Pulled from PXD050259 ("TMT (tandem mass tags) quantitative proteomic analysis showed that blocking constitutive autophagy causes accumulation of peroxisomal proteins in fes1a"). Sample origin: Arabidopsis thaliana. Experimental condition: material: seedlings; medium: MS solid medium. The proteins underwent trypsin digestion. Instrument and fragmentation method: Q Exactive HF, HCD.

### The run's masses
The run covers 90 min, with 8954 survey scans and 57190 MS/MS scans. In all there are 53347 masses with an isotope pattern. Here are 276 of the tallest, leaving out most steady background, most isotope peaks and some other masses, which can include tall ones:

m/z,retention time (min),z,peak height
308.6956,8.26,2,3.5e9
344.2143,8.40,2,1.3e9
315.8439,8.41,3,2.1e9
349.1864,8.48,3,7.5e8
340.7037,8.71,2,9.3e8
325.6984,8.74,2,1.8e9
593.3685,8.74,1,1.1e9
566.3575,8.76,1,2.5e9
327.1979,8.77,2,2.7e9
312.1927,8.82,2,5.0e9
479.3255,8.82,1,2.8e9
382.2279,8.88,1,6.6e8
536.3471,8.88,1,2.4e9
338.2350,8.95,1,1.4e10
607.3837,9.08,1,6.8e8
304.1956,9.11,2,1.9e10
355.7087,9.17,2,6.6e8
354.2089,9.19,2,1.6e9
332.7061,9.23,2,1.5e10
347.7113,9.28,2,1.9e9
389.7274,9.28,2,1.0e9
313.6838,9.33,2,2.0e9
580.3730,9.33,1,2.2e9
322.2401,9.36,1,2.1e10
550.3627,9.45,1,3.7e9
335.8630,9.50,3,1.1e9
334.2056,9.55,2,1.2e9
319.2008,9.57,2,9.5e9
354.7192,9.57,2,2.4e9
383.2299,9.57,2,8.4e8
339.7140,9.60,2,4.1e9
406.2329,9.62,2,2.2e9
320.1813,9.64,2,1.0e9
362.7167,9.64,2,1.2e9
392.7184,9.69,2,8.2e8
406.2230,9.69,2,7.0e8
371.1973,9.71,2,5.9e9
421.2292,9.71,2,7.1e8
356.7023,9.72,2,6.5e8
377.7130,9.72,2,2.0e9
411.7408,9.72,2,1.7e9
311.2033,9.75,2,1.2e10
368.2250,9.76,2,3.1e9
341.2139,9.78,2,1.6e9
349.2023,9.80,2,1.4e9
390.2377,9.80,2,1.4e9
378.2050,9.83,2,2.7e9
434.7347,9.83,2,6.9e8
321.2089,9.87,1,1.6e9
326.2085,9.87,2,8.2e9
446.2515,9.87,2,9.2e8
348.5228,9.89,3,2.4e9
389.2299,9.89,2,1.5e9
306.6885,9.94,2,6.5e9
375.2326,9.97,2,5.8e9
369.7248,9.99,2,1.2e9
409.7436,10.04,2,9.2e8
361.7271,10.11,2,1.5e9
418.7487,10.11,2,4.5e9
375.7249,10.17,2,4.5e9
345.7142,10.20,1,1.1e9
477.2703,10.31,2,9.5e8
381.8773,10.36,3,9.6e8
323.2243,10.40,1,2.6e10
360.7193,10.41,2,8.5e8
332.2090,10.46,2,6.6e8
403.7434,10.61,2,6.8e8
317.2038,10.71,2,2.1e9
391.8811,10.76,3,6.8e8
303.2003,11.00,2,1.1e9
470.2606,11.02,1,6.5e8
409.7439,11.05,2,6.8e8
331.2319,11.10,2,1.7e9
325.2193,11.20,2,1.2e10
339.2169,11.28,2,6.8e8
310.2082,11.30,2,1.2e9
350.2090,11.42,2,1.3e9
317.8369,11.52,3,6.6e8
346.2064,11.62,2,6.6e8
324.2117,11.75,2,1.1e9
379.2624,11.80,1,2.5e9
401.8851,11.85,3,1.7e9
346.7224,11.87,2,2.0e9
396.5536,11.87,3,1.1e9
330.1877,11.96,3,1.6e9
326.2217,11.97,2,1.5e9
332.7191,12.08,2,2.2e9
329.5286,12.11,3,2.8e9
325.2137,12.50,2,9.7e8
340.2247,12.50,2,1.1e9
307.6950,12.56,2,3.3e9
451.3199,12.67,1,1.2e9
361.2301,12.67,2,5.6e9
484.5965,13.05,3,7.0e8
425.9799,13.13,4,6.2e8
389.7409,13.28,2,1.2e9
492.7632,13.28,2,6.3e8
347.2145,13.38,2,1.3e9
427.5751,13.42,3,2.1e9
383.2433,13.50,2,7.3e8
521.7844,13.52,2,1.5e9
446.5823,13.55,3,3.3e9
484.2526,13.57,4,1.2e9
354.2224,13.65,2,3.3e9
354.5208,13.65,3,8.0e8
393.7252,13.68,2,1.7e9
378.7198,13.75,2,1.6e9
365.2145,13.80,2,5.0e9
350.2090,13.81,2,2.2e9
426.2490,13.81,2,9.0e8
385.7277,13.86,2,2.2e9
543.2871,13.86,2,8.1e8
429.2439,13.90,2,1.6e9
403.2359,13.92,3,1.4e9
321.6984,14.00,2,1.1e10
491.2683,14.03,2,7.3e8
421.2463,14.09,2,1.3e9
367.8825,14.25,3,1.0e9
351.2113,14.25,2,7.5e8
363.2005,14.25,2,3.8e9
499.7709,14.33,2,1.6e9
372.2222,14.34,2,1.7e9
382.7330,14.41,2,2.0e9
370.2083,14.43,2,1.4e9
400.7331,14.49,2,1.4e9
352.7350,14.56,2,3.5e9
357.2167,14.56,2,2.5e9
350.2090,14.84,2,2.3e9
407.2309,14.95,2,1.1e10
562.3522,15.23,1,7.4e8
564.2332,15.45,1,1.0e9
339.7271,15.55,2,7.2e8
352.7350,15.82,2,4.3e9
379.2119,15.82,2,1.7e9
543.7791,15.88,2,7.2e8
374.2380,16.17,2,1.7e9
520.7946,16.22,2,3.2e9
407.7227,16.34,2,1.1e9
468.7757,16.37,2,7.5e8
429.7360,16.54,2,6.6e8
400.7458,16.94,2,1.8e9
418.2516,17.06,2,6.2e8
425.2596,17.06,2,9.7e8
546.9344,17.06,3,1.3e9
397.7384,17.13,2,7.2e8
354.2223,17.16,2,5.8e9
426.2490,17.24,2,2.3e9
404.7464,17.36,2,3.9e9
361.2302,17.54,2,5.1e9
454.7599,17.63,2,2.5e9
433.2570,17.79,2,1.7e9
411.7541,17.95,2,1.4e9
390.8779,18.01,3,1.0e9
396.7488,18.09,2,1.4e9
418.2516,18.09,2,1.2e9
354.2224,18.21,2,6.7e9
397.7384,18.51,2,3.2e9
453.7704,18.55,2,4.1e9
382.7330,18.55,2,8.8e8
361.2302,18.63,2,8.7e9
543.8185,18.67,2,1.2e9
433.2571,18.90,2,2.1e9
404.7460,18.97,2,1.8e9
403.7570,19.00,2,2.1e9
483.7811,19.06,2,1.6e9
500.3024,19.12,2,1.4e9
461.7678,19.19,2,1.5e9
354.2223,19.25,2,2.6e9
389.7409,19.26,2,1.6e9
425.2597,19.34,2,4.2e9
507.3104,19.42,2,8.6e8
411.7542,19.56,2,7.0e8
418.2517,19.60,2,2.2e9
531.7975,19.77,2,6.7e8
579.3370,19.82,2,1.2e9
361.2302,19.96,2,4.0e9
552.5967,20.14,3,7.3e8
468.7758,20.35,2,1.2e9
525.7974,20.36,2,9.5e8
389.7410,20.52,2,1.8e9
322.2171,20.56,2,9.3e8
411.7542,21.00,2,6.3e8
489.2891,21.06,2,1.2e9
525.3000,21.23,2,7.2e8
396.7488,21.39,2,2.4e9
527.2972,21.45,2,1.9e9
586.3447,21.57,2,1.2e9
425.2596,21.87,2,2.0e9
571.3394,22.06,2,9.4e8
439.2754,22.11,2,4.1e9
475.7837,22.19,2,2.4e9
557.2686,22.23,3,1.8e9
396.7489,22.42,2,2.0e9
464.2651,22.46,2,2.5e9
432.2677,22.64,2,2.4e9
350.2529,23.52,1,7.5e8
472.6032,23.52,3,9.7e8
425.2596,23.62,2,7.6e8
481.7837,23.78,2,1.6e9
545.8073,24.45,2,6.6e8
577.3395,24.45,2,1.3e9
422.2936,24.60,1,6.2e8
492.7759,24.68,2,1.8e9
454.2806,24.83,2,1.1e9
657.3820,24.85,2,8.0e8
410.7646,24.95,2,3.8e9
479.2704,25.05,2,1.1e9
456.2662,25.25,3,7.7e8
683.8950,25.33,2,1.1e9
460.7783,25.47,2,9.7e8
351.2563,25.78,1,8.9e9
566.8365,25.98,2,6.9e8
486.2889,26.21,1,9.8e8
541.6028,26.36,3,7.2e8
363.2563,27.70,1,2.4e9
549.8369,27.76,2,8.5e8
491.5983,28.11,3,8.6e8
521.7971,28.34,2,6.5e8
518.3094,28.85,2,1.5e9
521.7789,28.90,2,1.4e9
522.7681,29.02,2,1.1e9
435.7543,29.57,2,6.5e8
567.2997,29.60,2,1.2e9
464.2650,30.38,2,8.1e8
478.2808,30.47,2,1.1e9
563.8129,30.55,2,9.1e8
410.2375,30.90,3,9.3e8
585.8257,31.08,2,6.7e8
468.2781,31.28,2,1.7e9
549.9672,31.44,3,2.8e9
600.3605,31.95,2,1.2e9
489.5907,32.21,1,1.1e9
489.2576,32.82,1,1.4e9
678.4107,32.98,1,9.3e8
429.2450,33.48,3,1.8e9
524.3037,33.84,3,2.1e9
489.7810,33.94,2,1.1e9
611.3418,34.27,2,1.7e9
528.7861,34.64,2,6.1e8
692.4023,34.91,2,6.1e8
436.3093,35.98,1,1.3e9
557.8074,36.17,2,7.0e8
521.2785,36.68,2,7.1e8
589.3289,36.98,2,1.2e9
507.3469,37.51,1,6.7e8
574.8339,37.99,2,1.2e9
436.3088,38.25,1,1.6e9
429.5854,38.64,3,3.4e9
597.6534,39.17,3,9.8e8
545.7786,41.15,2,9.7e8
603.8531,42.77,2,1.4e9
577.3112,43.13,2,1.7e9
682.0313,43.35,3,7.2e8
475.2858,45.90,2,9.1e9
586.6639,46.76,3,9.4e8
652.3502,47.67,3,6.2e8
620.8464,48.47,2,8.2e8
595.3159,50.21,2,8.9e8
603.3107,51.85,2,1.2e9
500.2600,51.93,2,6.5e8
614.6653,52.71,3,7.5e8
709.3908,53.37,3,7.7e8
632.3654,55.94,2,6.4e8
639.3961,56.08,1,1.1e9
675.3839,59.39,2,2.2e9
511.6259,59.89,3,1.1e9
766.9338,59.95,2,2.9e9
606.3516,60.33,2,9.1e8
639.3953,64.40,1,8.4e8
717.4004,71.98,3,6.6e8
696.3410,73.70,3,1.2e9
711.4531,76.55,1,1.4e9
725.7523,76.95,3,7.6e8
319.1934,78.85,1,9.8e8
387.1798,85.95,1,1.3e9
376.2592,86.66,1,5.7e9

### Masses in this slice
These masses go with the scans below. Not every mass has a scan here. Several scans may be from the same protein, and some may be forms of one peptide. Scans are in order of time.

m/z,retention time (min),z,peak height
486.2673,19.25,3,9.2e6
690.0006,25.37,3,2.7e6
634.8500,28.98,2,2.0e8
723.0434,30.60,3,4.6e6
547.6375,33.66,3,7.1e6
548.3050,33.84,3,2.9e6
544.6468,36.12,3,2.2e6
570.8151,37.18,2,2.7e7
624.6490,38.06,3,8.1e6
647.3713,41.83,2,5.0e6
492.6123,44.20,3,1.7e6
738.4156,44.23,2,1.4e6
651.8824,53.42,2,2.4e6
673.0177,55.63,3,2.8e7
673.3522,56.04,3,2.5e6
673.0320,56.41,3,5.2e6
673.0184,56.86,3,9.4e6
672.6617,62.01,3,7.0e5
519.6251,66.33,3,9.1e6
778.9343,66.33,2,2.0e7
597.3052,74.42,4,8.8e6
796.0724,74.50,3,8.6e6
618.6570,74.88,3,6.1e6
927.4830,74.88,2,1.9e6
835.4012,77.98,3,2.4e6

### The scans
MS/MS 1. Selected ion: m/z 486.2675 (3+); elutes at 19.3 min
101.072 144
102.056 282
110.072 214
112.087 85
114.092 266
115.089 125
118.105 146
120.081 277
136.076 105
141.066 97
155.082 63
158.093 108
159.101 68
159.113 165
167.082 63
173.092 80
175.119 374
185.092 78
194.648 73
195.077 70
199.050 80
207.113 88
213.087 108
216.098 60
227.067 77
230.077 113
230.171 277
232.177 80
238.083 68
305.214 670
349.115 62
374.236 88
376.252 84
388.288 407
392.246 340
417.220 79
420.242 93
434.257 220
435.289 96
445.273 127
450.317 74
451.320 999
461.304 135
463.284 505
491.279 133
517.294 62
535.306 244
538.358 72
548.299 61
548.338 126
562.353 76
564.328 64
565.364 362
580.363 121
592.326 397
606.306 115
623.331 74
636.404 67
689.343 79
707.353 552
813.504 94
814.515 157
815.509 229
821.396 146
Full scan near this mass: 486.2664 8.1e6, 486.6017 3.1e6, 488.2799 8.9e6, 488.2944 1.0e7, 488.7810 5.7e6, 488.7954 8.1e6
Top candidate: (+304.21)-SAEDNANK(+304.21)
Reliability: 0.98
From: DnaJ protein P58IPK homolog (P58IPK, Q9LYW9)
Assignments: immonium E at 102.056 | intact tag at 305.214 | b1 at 392.246 | a2 at 435.289 | b2-H2O at 445.273 | y1 at 451.320 | b2 at 463.284 | y2-NH3 at 548.338 | a3 at 564.328 | y2 at 565.364 | b3 at 592.326 | y3 at 636.404 | b4-H2O at 689.343 | b4 at 707.353 | b5 at 821.396

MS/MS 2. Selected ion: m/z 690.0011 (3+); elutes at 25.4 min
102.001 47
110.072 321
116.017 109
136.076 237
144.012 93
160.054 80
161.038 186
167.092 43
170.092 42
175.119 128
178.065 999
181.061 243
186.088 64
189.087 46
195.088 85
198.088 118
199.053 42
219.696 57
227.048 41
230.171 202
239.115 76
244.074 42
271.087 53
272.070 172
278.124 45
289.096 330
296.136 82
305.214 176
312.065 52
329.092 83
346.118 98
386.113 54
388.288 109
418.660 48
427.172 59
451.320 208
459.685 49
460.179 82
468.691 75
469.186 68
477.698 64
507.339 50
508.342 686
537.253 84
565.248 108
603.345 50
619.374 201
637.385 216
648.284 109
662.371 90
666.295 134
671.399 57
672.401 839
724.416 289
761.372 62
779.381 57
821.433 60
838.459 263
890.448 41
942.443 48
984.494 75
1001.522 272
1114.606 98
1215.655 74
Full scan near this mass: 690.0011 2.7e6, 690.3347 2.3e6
Top candidate: C(+57.02)QGGANAGHTIYNSEGK(+304.21)
Reliability: 0.99
From: Adenylosuccinate synthetase, chloroplastic (PURA, Q96529)
Assignments: immonium H at 110.072 | immonium Y at 136.076 | int GH-CO at 167.092 | int QG at 186.088 | int GH at 195.088 | int HT at 239.115 | b2-H2O at 271.087 | b2-NH3 at 272.070 | int GHT-H2O at 278.124 | b2 at 289.096 | int GHT at 296.136 | intact tag at 305.214 | b3-NH3 at 329.092 | b3 at 346.118 | b4-NH3 at 386.113 | b9-NH3++ at 418.660 | b9++ at 427.172 | y1 at 451.320 | b10-H2O++ at 468.691 | b10-NH3++ at 469.186 | b10++ at 477.698 | y2 at 508.342 | y3-H2O at 619.374 | y3 at 637.385 | y4 at 724.416 | y5-NH3 at 821.433 | y5 at 838.459 | y15++ at 890.448 | y6-NH3 at 984.494 | y6 at 1001.522 | y7 at 1114.606 | y8 at 1215.655

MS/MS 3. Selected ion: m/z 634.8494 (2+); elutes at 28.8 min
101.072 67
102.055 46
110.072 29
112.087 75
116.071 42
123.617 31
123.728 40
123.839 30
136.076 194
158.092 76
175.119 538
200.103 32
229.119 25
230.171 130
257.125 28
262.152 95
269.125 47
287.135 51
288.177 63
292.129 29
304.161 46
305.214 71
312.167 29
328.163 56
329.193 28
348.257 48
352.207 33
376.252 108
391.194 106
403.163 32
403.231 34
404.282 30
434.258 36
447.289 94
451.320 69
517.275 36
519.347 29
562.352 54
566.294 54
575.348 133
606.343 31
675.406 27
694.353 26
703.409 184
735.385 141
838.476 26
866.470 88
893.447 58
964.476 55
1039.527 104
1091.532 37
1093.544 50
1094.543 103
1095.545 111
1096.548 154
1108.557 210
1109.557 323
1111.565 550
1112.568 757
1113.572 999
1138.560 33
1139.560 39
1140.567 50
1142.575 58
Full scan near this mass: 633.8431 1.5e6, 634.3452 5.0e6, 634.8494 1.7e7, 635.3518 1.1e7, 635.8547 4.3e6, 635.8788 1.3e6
Top candidate: (+304.21)-AAQQYVER
Reliability: 0.99
From: Adenylosuccinate synthetase, chloroplastic (PURA, Q96529)
Assignments: immonium Q at 101.072 | immonium E at 102.055 | immonium R-NH3 at 112.087 | immonium Y at 136.076 | y1-NH3 at 158.092 | y1 at 175.119 | y2-NH3 at 287.135 | y2 at 304.161 | intact tag at 305.214 | int AQQ at 328.163 | a1 at 348.257 | b1 at 376.252 | y3 at 403.231 | b2 at 447.289 | y4 at 566.294 | b3 at 575.348 | y5 at 694.353 | b4 at 703.409 | a5 at 838.476 | b5 at 866.470 | y7 at 893.447

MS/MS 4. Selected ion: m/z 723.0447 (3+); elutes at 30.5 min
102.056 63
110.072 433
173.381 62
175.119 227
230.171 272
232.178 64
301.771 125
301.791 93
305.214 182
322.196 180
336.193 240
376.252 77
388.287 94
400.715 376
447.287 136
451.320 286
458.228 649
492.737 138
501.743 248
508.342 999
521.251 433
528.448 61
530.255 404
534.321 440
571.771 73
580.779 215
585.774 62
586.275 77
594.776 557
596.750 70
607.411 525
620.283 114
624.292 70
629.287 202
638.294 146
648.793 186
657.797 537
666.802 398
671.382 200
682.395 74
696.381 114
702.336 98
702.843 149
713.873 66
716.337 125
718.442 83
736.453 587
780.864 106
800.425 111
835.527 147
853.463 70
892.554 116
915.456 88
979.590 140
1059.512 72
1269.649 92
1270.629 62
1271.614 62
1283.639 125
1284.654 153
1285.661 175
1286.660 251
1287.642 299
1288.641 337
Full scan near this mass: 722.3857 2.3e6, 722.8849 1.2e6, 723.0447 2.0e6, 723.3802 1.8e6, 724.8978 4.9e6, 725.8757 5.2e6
Top candidate: (+304.21)-AASHEDSGESGVEVGK(+304.21)
Reliability: 0.99
From: hypothetical protein (AT9943_LOCUS8860, A0A7G2ECK2)
Assignments: immonium E at 102.056 | immonium H at 110.072 | intact tag at 305.214 | b4++ at 336.193 | b1 at 376.252 | b5++ at 400.715 | b2 at 447.287 | y1 at 451.320 | b6++ at 458.228 | b7-H2O++ at 492.737 | b7++ at 501.743 | y2 at 508.342 | b8-H2O++ at 521.251 | b8++ at 530.255 | b3 at 534.321 | b9-H2O++ at 585.774 | b9-H2O++ isotope at 586.275 | b9++ at 594.776 | y3 at 607.411 | b10-H2O++ at 629.287 | b10++ at 638.294 | b11-H2O++ at 657.797 | b11++ at 666.802 | b4 at 671.382 | b12++ at 716.337 | y4-H2O at 718.442 | y4 at 736.453 | b13++ at 780.864 | b5 at 800.425 | y5 at 835.527 | b6 at 915.456 | b8 at 1059.512

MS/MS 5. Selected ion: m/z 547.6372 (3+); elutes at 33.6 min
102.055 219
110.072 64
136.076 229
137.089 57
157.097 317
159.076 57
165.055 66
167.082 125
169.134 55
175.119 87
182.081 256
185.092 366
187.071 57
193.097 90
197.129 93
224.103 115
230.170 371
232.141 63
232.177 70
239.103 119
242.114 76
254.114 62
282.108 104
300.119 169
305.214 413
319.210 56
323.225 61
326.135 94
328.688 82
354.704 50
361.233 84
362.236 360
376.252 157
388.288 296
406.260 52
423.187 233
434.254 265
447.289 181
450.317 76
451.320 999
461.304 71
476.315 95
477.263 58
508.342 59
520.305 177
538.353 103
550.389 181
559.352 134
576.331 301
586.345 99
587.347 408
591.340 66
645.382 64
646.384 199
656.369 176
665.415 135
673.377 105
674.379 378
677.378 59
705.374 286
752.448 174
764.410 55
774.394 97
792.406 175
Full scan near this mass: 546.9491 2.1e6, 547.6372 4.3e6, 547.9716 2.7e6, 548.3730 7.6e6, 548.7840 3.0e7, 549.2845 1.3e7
Top candidate: (+304.21)-AAEESPSDVK(+304.21)
Reliability: 0.99
From: hypothetical protein (AT9943_LOCUS8860, A0A7G2ECK2)
Assignments: immonium E at 102.055 | int PSD-H2O at 282.108 | int PSD at 300.119 | intact tag at 305.214 | b1 at 376.252 | b2 at 447.289 | y1 at 451.320 | y2 at 550.389 | b3 at 576.331 | y3 at 665.415 | a4 at 677.378 | b4 at 705.374 | y4 at 752.448 | a5 at 764.410 | b5-H2O at 774.394 | b5 at 792.406

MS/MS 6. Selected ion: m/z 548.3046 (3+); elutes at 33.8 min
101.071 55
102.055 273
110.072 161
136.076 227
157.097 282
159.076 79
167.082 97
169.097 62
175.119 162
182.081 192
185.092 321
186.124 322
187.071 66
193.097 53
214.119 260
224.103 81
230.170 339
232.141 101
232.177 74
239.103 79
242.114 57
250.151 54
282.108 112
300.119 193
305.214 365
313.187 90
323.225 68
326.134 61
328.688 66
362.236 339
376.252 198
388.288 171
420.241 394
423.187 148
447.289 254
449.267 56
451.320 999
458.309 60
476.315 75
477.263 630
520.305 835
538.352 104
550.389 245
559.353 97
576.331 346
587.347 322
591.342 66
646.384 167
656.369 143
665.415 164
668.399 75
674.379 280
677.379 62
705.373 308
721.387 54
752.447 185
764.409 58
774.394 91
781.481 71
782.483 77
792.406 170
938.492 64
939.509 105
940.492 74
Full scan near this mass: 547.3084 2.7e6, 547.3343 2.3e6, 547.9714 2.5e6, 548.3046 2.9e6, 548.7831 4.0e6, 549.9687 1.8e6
Top candidate: (+304.21)-AAEESPSDVK(+304.21) via the M+2 peak
Reliability: 0.99
From: hypothetical protein (AT9943_LOCUS8860, A0A7G2ECK2)
Assignments: immonium E at 102.055 | int PSD-H2O at 282.108 | int PSD at 300.119 | intact tag at 305.214 | b1 at 376.252 | b2 at 447.289 | y1 at 451.320 | y2 at 550.389 | b3 at 576.331 | y3 at 665.415 | a4 at 677.379 | b4 at 705.373 | y4 at 752.447 | a5 at 764.409 | b5-H2O at 774.394 | b5 at 792.406

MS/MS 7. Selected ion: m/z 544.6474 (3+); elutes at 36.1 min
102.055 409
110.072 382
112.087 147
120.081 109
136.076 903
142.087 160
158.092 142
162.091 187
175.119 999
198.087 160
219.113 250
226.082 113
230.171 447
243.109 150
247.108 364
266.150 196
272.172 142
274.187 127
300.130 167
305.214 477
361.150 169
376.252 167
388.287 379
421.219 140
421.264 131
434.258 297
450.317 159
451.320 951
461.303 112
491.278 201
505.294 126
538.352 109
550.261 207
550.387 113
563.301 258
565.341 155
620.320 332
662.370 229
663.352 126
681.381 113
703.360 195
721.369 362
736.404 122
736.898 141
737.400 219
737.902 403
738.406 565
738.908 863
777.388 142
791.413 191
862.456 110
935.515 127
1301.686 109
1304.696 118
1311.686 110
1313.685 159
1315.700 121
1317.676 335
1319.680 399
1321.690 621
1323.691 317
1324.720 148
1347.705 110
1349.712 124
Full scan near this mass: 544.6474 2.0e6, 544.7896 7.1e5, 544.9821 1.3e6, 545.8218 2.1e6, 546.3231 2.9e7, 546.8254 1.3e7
Top candidate: (+304.21)-EEVEAYK(+304.21)R
Reliability: 0.75
Close rivals: (+304.21)-EEDLK(+304.21)SFR 0.10
From: Adenylosuccinate synthetase, chloroplastic (PURA, Q96529), if the peptide is right
Assignments, taking the likeliest candidate: immonium E at 102.055 | immonium R-NH3 at 112.087 | immonium Y at 136.076 | y1-NH3 at 158.092 | y1 at 175.119 | intact tag at 305.214 | y4++ at 421.264 | b1 at 434.258 | b2 at 563.301 | b3 at 662.370 | b4 at 791.413 | b5 at 862.456

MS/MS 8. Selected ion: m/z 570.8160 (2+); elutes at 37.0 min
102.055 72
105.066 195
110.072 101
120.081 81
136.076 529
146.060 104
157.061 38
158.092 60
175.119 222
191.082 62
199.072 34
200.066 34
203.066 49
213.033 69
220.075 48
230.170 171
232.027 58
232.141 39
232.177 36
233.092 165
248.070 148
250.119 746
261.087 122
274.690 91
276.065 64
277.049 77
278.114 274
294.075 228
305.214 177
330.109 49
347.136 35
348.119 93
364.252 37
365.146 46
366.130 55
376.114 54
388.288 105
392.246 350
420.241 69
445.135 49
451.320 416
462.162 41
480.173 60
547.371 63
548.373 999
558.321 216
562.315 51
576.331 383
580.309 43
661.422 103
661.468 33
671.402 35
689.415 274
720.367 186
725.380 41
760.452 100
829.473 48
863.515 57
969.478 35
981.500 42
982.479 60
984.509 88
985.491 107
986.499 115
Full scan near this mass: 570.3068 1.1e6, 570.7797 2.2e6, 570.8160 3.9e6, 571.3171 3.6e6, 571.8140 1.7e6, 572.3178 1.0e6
Top candidate: NYSDLPK(+304.21)
Reliability: 0.98
From: Adenylosuccinate synthetase, chloroplastic (PURA, Q96529)
Assignments: immonium Y at 136.076 | a2 at 250.119 | b2-NH3 at 261.087 | b2 at 278.114 | intact tag at 305.214 | b3-H2O at 347.136 | b3-NH3 at 348.119 | b3 at 365.146 | int YSD at 366.130 | y1 at 451.320 | b4-H2O at 462.162 | b4 at 480.173 | y2 at 548.373 | y5 at 863.515

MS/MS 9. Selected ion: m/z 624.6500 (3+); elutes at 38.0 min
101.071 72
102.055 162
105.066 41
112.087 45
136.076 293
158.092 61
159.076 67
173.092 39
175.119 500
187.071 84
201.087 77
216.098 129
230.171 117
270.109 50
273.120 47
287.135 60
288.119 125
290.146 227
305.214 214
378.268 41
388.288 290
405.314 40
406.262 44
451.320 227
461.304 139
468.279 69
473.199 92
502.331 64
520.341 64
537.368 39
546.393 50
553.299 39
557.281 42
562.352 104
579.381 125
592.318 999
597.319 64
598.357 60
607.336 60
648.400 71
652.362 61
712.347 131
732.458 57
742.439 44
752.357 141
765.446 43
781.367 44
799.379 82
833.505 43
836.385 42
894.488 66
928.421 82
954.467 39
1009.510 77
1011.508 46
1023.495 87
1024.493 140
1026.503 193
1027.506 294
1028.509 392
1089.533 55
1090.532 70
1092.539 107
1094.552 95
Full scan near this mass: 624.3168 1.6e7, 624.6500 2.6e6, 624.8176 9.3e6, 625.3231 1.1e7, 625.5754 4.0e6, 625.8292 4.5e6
Top candidate: (+304.21)-YEDSENSYQK(+304.21) via the M+1 peak
Reliability: 0.99
From: DnaJ protein P58IPK homolog (P58IPK, Q9LYW9)
Assignments: immonium Q at 101.071 | immonium E at 102.055 | immonium Y at 136.076 | intact tag at 305.214 | y1 at 451.320 | b1 at 468.279 | y2-NH3 at 562.352 | y2 at 579.381 | b2 at 597.319 | b3 at 712.347 | y3 at 742.439 | b4-H2O at 781.367 | b4 at 799.379 | b5 at 928.421

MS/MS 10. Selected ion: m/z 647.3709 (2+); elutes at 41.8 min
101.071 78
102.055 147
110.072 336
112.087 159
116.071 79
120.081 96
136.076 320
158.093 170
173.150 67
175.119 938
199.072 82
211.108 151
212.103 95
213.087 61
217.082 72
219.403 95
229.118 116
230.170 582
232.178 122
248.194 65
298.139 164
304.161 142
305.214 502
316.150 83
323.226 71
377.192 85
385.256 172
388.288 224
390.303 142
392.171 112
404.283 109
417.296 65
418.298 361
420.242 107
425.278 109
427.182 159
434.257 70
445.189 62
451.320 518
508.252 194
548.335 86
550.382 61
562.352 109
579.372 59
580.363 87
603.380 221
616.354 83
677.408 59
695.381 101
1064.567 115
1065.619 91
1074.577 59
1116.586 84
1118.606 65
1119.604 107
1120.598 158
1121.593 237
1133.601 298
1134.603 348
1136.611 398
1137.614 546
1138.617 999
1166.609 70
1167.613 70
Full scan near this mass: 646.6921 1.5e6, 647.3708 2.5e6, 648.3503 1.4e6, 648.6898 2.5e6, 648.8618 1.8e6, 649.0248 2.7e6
Top candidate: (+42.01)-SVSELK(+304.21)ER
Reliability: 0.65
From: Guanine nucleotide-binding protein subunit beta (GB1, P49177), if the peptide is right
Assignments: a1 at 102.055 | immonium R-NH3 at 112.087 | y1-NH3 at 158.093 | y1 at 175.119 | b2-H2O at 211.108 | b2 at 229.118 | b3-H2O at 298.139 | y2 at 304.161 | intact tag at 305.214 | b3 at 316.150 | y4++ at 425.278 | b4-H2O at 427.182 | b4 at 445.189 | y6 at 1065.619

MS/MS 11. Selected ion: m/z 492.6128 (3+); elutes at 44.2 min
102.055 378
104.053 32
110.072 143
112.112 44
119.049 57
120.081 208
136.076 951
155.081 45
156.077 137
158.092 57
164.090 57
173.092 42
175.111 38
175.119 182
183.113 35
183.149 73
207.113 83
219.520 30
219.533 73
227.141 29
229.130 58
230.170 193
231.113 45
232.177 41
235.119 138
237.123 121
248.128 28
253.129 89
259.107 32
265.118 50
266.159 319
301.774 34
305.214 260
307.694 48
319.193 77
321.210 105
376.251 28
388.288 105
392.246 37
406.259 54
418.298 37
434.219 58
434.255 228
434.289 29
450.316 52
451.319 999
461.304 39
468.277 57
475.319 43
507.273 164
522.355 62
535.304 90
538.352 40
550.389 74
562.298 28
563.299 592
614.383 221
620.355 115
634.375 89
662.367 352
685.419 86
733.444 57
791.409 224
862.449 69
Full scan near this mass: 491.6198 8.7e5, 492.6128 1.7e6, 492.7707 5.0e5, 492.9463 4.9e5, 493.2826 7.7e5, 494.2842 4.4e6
Top candidate: (+304.21)-EEVEAYK(+304.21)
Reliability: 0.85
From: Adenylosuccinate synthetase, chloroplastic (PURA, Q96529)
Assignments: immonium E at 102.055 | immonium Y at 136.076 | intact tag at 305.214 | y2++ at 307.694 | a1 at 406.259 | b1 at 434.255 | y1-NH3 at 434.289 | y1 at 451.319 | a2 at 535.304 | b2 at 563.299 | y2 at 614.383 | a3 at 634.375 | b3 at 662.367 | y3 at 685.419 | b4 at 791.409 | b5 at 862.449

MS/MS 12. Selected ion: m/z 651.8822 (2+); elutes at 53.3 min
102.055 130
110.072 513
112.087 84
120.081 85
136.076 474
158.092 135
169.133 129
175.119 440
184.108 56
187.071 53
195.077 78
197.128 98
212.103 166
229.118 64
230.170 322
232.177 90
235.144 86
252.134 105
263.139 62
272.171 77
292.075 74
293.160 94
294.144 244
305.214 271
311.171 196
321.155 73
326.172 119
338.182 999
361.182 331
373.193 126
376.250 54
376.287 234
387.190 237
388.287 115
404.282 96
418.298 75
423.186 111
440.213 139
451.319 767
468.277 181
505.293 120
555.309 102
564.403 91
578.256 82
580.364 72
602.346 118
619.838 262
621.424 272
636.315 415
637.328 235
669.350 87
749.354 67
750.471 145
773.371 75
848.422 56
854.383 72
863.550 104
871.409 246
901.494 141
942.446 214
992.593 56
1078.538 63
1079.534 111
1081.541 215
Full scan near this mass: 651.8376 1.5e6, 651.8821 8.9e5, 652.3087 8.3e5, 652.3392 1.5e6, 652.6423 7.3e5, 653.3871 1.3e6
Top candidate: NPVELEGIK(+304.21)
Reliability: 0.99
From: Aminopeptidase P1 (APP1, F4JQH3)
Assignments: immonium E at 102.055 | a2 at 184.108 | b2-NH3 at 195.077 | b2 at 212.103 | b3-H2O at 293.160 | b3-NH3 at 294.144 | intact tag at 305.214 | b3 at 311.171 | int PVE at 326.172 | b4-NH3 at 423.186 | b4 at 440.213 | y1 at 451.319 | y2 at 564.403 | y3 at 621.424 | y4 at 750.471 | y5 at 863.550 | y6 at 992.593

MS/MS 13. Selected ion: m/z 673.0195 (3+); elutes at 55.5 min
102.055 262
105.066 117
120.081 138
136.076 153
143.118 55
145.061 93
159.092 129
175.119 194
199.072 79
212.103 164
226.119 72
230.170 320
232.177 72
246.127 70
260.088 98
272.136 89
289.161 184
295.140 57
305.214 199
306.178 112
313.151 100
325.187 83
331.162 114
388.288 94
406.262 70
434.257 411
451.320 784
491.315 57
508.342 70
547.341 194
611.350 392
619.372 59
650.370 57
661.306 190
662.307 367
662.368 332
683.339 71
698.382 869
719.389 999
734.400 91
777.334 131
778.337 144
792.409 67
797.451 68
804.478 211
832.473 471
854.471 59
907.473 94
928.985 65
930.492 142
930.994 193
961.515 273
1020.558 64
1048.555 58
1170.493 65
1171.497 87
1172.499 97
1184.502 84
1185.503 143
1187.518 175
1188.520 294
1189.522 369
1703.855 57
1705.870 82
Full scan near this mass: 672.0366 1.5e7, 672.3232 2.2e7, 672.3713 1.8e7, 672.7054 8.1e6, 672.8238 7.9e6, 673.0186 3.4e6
Top candidate: (+304.21)-EIDGLESN(+0.98)GVSC(+57.02)K(+304.21)
Reliability: 0.95
From: Adenylosuccinate synthetase, chloroplastic (PURA, Q96529)
Assignments: immonium E at 102.055 | int SN(+0.98)G at 260.088 | intact tag at 305.214 | y2++ at 306.178 | a1 at 406.262 | b1 at 434.257 | y1 at 451.320 | b2 at 547.341 | y2 at 611.350 | b3 at 662.368 | y3 at 698.382 | b4 at 719.389 | y4 at 797.451 | a5 at 804.478 | b5 at 832.473 | y5 at 854.471 | b6 at 961.515 | a7 at 1020.558 | b7 at 1048.555

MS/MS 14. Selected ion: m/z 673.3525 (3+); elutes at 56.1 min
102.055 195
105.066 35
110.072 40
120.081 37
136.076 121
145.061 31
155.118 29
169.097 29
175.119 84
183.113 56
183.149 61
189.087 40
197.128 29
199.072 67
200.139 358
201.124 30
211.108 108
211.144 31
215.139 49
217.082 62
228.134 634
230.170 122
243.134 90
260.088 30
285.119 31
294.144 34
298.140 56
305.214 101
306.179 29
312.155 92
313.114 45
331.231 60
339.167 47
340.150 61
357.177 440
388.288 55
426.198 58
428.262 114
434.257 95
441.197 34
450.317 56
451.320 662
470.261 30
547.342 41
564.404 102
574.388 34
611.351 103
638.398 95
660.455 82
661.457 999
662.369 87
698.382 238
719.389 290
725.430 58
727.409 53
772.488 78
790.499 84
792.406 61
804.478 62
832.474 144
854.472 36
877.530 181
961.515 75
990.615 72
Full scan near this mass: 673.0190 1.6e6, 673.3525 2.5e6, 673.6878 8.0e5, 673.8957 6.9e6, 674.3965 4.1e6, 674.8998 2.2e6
Top candidate: (+304.21)-EIDGLESN(+0.98)GVSC(+57.02)K(+304.21) via the M+1 peak
Reliability: 0.90
From: Adenylosuccinate synthetase, chloroplastic (PURA, Q96529)
Assignments: immonium E at 102.055 | int SN(+0.98)G at 260.088 | intact tag at 305.214 | y2++ at 306.179 | b1 at 434.257 | y1 at 451.320 | b2 at 547.342 | y2 at 611.351 | b3 at 662.369 | y3 at 698.382 | b4 at 719.389 | y12++ at 792.406 | a5 at 804.478 | b5 at 832.474 | y5 at 854.472 | b6 at 961.515

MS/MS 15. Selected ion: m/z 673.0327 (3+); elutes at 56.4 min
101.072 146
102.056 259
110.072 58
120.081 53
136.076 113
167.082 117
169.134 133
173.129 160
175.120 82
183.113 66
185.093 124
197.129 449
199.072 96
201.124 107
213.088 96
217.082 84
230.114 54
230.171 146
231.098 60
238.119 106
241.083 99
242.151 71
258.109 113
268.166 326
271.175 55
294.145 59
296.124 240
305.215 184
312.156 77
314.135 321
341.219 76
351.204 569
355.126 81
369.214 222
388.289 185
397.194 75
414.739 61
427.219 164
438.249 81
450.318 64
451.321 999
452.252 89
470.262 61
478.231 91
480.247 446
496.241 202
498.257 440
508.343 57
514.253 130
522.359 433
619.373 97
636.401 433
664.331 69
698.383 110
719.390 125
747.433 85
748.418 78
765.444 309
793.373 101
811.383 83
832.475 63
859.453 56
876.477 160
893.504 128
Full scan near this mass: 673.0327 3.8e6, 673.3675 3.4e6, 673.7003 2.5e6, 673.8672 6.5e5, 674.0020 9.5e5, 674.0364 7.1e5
Top candidate: (+304.21)-EIDGLESNGVSC(+57.02)K(+304.21) via the M+1 peak
Reliability: 0.20
Close rivals: (+304.21)-EIDGLESN(+0.98)GVSC(+57.02)K(+304.21) 0.05
From: Adenylosuccinate synthetase, chloroplastic (PURA, Q96529), if the peptide is right
Assignments, taking the likeliest candidate: immonium E at 102.056 | intact tag at 305.215 | y1 at 451.321 | y3 at 698.383 | b4 at 719.390 | b5 at 832.475

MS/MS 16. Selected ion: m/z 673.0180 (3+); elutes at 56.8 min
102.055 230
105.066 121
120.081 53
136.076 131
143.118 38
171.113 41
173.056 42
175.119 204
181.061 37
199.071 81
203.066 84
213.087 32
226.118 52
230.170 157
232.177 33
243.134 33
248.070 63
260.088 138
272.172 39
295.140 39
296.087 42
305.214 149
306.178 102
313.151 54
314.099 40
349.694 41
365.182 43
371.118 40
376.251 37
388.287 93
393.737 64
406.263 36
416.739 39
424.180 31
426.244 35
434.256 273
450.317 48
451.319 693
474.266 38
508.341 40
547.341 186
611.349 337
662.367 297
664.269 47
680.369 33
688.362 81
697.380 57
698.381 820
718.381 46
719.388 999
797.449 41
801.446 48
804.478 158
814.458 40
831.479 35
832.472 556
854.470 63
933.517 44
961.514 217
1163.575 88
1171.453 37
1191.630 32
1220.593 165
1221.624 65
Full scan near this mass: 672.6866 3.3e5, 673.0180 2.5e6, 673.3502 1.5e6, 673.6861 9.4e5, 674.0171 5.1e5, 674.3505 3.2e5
The same precursor as scan 13. The peaks in common include scan 13's b5, b6, y1, y2, y2++, y3, y4 and y5.
Top candidate: (+304.21)-EIDGLESN(+0.98)GVSC(+57.02)K(+304.21)
Reliability: 0.95
From: Adenylosuccinate synthetase, chloroplastic (PURA, Q96529)
Assignments: immonium E at 102.055 | int GL-CO at 143.118 | int GL at 171.113 | int DG at 173.056 | int SN(+0.98) at 203.066 | int LE at 243.134 | int SC(+57.02) at 248.070 | int SN(+0.98)G at 260.088 | intact tag at 305.214 | y2++ at 306.178 | y3++ at 349.694 | a1 at 406.263 | b1 at 434.256 | y1 at 451.319 | b2 at 547.341 | y2 at 611.349 | b3 at 662.367 | y3-H2O at 680.369 | y3 at 698.381 | b4 at 719.388 | y4 at 797.449 | a5 at 804.478 | b5-H2O at 814.458 | b5 at 832.472 | y5 at 854.470 | a6 at 933.517 | b6 at 961.514 | b8 at 1163.575 | b9 at 1220.593

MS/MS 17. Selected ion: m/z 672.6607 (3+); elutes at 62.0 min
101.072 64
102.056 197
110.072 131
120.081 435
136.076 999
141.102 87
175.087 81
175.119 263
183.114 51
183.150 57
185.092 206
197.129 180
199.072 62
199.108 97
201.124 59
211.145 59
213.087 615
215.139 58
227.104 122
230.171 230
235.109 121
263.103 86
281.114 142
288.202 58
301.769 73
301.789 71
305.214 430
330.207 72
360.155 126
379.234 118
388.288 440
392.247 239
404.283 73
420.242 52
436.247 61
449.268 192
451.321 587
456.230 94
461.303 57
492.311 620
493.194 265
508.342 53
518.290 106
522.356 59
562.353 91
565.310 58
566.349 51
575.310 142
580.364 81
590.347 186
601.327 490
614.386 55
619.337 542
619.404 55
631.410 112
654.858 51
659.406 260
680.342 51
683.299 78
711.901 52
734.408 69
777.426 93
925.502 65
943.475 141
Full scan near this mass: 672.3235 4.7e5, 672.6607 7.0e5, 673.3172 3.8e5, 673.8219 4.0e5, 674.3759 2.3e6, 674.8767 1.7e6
Top candidate: not identified

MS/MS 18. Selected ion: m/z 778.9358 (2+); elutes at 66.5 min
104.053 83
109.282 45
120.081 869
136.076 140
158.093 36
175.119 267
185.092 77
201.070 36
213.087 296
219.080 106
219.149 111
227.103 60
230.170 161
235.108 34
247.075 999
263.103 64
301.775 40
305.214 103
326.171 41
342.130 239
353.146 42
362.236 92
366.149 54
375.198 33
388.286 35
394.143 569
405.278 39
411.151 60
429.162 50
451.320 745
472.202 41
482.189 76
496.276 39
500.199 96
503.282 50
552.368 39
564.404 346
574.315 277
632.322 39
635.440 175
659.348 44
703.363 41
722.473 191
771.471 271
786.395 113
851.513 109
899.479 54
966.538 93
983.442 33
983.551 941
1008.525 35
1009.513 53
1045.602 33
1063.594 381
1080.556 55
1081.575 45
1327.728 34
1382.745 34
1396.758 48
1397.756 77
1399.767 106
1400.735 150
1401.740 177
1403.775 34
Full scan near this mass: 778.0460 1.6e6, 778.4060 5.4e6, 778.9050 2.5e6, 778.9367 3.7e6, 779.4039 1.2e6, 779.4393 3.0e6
Top candidate: (+304.21)-GPDPDLVAIAER
Reliability: 0.99
From: Cytosolic Fe-S cluster assembly factor NBP35 (NBP35, Q8H1Q2)
Assignments: y1-NH3 at 158.093 | y1 at 175.119 | intact tag at 305.214 | int PDL at 326.171 | b1 at 362.236 | y3 at 375.198 | int PDLVA at 496.276 | b3 at 574.315 | y7 at 771.471 | b5 at 786.395 | b6 at 899.479 | y9 at 983.551 | b11 at 1382.745

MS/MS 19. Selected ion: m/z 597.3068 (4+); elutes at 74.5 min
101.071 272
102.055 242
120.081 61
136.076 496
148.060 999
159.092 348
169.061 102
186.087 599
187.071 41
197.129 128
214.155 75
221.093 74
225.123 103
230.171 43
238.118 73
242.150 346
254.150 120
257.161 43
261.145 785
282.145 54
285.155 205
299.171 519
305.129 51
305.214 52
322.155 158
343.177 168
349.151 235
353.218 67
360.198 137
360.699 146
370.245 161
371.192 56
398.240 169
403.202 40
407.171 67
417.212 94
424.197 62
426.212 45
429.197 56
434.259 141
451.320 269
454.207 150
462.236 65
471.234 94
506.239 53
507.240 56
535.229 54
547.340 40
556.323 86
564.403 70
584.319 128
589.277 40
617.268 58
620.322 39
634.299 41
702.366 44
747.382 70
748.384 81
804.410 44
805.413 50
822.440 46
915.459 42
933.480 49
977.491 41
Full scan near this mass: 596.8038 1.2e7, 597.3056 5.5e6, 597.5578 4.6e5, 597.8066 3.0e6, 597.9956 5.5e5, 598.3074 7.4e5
Top candidate: (+304.21)-ELEDADYLAYAM(+15.99)ETK(+304.21)
Reliability: 0.90
From: Monodehydroascorbate reductase 2 (MDAR2, Q93WJ8)
Assignments: immonium E at 102.055 | immonium Y at 136.076 | intact tag at 305.214 | b1 at 434.259 | y1 at 451.320 | b2 at 547.340 | b6 at 977.491

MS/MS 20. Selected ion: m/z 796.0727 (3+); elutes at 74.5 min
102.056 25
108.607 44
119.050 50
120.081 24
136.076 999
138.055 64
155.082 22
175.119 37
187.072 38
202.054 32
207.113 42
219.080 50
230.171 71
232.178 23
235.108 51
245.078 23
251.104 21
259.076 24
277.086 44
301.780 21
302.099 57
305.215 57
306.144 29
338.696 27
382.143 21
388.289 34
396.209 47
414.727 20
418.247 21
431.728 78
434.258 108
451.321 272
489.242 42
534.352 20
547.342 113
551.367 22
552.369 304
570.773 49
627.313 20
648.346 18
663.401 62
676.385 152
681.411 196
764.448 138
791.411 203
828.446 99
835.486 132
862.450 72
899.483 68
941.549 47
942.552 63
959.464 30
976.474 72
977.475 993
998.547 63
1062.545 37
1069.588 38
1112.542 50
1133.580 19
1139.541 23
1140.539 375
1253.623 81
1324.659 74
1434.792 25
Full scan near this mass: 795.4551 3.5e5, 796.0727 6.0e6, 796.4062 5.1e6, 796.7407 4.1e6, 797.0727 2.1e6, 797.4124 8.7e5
Same neutral mass as scan 19, in a different charge state and at about the same time. Recurring here: that scan's b1, b2, b6 and y1.
Top candidate: (+304.21)-ELEDADYLAYAM(+15.99)ETK(+304.21)
Reliability: 0.99
From: Monodehydroascorbate reductase 2 (MDAR2, Q93WJ8)
Assignments: immonium E at 102.056 | immonium Y at 136.076 | int DA at 187.072 | int AY-CO at 207.113 | int AM(+15.99) at 219.080 | int AY at 235.108 | int ED at 245.078 | int M(+15.99)E-H2O at 259.076 | int M(+15.99)E at 277.086 | int DAD at 302.099 | intact tag at 305.215 | int AYA at 306.144 | int YAM(+15.99) at 382.143 | y4++ at 414.727 | b1 at 434.258 | y1 at 451.321 | y2-H2O at 534.352 | b2 at 547.342 | y2 at 552.369 | y3-H2O at 663.401 | b3 at 676.385 | y3 at 681.411 | y4-CH4SO at 764.448 | b4 at 791.411 | y4 at 828.446 | y5-CH4SO at 835.486 | b5 at 862.450 | y5 at 899.483 | b6-H2O at 959.464 | b6 at 977.475 | y6-CH4SO at 998.547 | y6 at 1062.545 | y7-CH4SO at 1069.588 | a7 at 1112.542 | y7 at 1133.580 | b7 at 1140.539 | b8 at 1253.623 | b9 at 1324.659

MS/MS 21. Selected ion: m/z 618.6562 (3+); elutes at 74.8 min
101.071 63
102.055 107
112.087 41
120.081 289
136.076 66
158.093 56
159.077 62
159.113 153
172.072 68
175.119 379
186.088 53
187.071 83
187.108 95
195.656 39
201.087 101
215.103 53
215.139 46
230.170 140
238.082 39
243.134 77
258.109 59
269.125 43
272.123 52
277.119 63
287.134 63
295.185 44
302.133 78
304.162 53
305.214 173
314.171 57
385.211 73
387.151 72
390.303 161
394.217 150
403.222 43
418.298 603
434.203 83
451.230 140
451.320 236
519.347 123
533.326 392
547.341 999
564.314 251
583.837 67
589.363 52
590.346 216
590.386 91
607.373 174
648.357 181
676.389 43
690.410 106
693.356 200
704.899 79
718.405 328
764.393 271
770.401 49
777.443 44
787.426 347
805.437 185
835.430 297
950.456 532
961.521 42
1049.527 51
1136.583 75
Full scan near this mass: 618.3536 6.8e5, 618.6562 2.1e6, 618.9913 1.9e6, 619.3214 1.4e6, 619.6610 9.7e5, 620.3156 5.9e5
Top candidate: (+304.21)-LDGQSVDAAELFER
Reliability: 0.99
From: DnaJ protein P58IPK homolog (P58IPK, Q9LYW9)
Assignments: immonium Q at 101.071 | immonium E at 102.055 | immonium R-NH3 at 112.087 | immonium F at 120.081 | y1-NH3 at 158.093 | int DA-CO at 159.077 | int SV-CO at 159.113 | y1 at 175.119 | int GQ at 186.088 | int DA at 187.071 | int SV at 187.108 | int AE at 201.087 | int VD at 215.103 | int EL-CO at 215.139 | int EL at 243.134 | int DAA at 258.109 | int AAE at 272.123 | int FE at 277.119 | y2-NH3 at 287.134 | int SVD at 302.133 | y2 at 304.162 | intact tag at 305.214 | int AEL at 314.171 | int AAEL at 385.211 | int DAAE at 387.151 | a1 at 390.303 | b1 at 418.298 | y3-NH3 at 434.203 | y3 at 451.230 | b2 at 533.326 | y4 at 564.314 | b3 at 590.346 | a4 at 690.410 | y5 at 693.356 | b4 at 718.405 | y6 at 764.393 | a5 at 777.443 | b5-H2O at 787.426 | b5 at 805.437 | y7 at 835.430 | y8 at 950.456 | y9 at 1049.527

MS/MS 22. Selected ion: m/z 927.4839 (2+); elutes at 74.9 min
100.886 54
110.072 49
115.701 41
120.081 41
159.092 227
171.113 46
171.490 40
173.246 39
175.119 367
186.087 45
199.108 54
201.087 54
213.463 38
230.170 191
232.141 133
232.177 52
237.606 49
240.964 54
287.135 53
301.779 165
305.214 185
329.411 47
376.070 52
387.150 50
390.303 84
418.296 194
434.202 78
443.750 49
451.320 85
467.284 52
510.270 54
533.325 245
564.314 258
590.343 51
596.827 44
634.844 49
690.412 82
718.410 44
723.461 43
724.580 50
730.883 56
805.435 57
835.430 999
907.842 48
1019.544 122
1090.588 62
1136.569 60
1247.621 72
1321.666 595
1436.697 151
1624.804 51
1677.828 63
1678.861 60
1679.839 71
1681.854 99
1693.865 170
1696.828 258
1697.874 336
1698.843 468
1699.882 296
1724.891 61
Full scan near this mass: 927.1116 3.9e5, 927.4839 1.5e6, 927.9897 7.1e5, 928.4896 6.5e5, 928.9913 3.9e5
Same neutral mass as scan 21, at another charge and at about the same time. Shared peaks include that scan's b1, b2, b3, b4, b5, y1, y4 and y7.
Top candidate: (+304.21)-LDGQSVDAAELFER
Reliability: 0.99
From: DnaJ protein P58IPK homolog (P58IPK, Q9LYW9)
Assignments: immonium F at 120.081 | y1 at 175.119 | y2-NH3 at 287.135 | intact tag at 305.214 | int DAAE at 387.150 | a1 at 390.303 | b1 at 418.296 | y3-NH3 at 434.202 | b2 at 533.325 | y4 at 564.314 | b3 at 590.343 | a4 at 690.412 | b4 at 718.410 | b5 at 805.435 | y7 at 835.430 | b7 at 1019.544 | b8 at 1090.588 | y10 at 1136.569 | b13 at 1679.839

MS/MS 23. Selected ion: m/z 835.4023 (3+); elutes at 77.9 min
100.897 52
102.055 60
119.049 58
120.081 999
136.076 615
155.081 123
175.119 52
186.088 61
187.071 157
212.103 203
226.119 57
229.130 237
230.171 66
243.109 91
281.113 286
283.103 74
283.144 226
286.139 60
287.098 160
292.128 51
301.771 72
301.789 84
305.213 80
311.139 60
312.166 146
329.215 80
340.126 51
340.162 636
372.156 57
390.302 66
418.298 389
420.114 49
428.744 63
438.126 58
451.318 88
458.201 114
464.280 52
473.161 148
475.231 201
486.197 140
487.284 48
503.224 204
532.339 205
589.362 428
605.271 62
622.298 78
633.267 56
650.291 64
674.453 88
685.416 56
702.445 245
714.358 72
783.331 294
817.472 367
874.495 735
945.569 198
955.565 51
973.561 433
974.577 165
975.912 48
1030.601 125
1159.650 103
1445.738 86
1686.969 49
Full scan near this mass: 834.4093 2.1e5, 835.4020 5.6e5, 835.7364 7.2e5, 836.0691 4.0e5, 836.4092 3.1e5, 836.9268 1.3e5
Top candidate: (+304.21)-INGLDGVGEGNDLYPGGQYFD
Reliability: 0.99
From: Chlorophyll a-b binding protein 3, chloroplastic (LHCB3, Q9S7M0)
Assignments: immonium E at 102.055 | immonium F at 120.081 | immonium Y at 136.076 | int PG at 155.081 | int GQ at 186.088 | int GE at 187.071 | int PGG at 212.103 | int GGQ at 243.109 | y2 at 281.113 | int YF-CO at 283.144 | int GLD at 286.139 | int GND at 287.098 | int QY at 292.128 | intact tag at 305.213 | int YF at 311.139 | int PGGQ at 340.162 | a1 at 390.302 | b1 at 418.298 | int PGGQY at 503.224 | b2 at 532.339 | b3 at 589.362 | int PGGQYF at 650.291 | a4 at 674.453 | b4-NH3 at 685.416 | b4 at 702.445 | y7 at 783.331 | b5 at 817.472 | b6 at 874.495 | a7 at 945.569 | b7 at 973.561

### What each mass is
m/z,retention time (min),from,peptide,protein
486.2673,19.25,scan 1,(+304.21)-SAEDNANK(+304.21),P58IPK
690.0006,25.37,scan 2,C(+57.02)QGGANAGHTIYNSEGK(+304.21),PURA
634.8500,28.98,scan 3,(+304.21)-AAQQYVER,PURA
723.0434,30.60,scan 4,(+304.21)-AASHEDSGESGVEVGK(+304.21),hypothetical protein (A0A7G2ECK2)
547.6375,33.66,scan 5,(+304.21)-AAEESPSDVK(+304.21),hypothetical protein (A0A7G2ECK2)
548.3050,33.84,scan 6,(+304.21)-AAEESPSDVK(+304.21) via the M+2 peak,hypothetical protein (A0A7G2ECK2)
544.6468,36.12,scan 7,(+304.21)-EEVEAYK(+304.21)R (uncertain),"PURA, if the peptide is right"
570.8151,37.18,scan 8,NYSDLPK(+304.21),PURA
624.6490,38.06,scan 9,(+304.21)-YEDSENSYQK(+304.21) via the M+1 peak,P58IPK
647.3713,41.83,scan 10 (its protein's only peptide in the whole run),(+42.01)-SVSELK(+304.21)ER (uncertain),"GB1, if the peptide is right (rests on one peptide)"
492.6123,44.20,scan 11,(+304.21)-EEVEAYK(+304.21),PURA
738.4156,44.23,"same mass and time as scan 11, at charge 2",(+304.21)-EEVEAYK(+304.21),PURA
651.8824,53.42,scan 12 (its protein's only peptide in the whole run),NPVELEGIK(+304.21),APP1 (rests on one peptide)
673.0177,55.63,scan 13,(+304.21)-EIDGLESN(+0.98)GVSC(+57.02)K(+304.21),PURA
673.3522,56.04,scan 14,(+304.21)-EIDGLESN(+0.98)GVSC(+57.02)K(+304.21) via the M+1 peak,PURA
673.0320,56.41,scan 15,(+304.21)-EIDGLESNGVSC(+57.02)K(+304.21) via the M+1 peak (only a guess),"PURA, if the peptide is right"
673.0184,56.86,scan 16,(+304.21)-EIDGLESN(+0.98)GVSC(+57.02)K(+304.21),PURA
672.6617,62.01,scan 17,unassigned,-
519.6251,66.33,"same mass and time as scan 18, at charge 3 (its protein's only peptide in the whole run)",(+304.21)-GPDPDLVAIAER,NBP35 (rests on one peptide)
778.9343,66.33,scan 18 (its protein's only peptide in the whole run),(+304.21)-GPDPDLVAIAER,NBP35 (rests on one peptide)
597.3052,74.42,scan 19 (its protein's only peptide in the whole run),(+304.21)-ELEDADYLAYAM(+15.99)ETK(+304.21),MDAR2 (rests on one peptide)
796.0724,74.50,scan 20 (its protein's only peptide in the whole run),(+304.21)-ELEDADYLAYAM(+15.99)ETK(+304.21),MDAR2 (rests on one peptide)
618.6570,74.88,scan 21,(+304.21)-LDGQSVDAAELFER,P58IPK
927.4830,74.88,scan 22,(+304.21)-LDGQSVDAAELFER,P58IPK
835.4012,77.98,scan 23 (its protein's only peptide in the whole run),(+304.21)-INGLDGVGEGNDLYPGGQYFD,LHCB3 (rests on one peptide)

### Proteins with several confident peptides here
- Scans 1, 9, 21 and 22: 3 peptides of DnaJ protein P58IPK homolog (P58IPK, Q9LYW9). These scans cover residues 43-56, 100-109 and 251-258 of its 482 residues.
- Scans 2, 3, 8, 11, 13, 14 and 16: 5 peptides of Adenylosuccinate synthetase, chloroplastic (PURA, Q96529). These scans cover residues 98-114, 148-160, 250-256 and 452-466 of its 490 residues. Scans 7 and 15 may belong here too.
- Scans 4, 5 and 6: 2 peptides of hypothetical protein (AT9943_LOCUS8860, A0A7G2ECK2). These scans cover residues 75-90 and 175-184 of its 726 residues.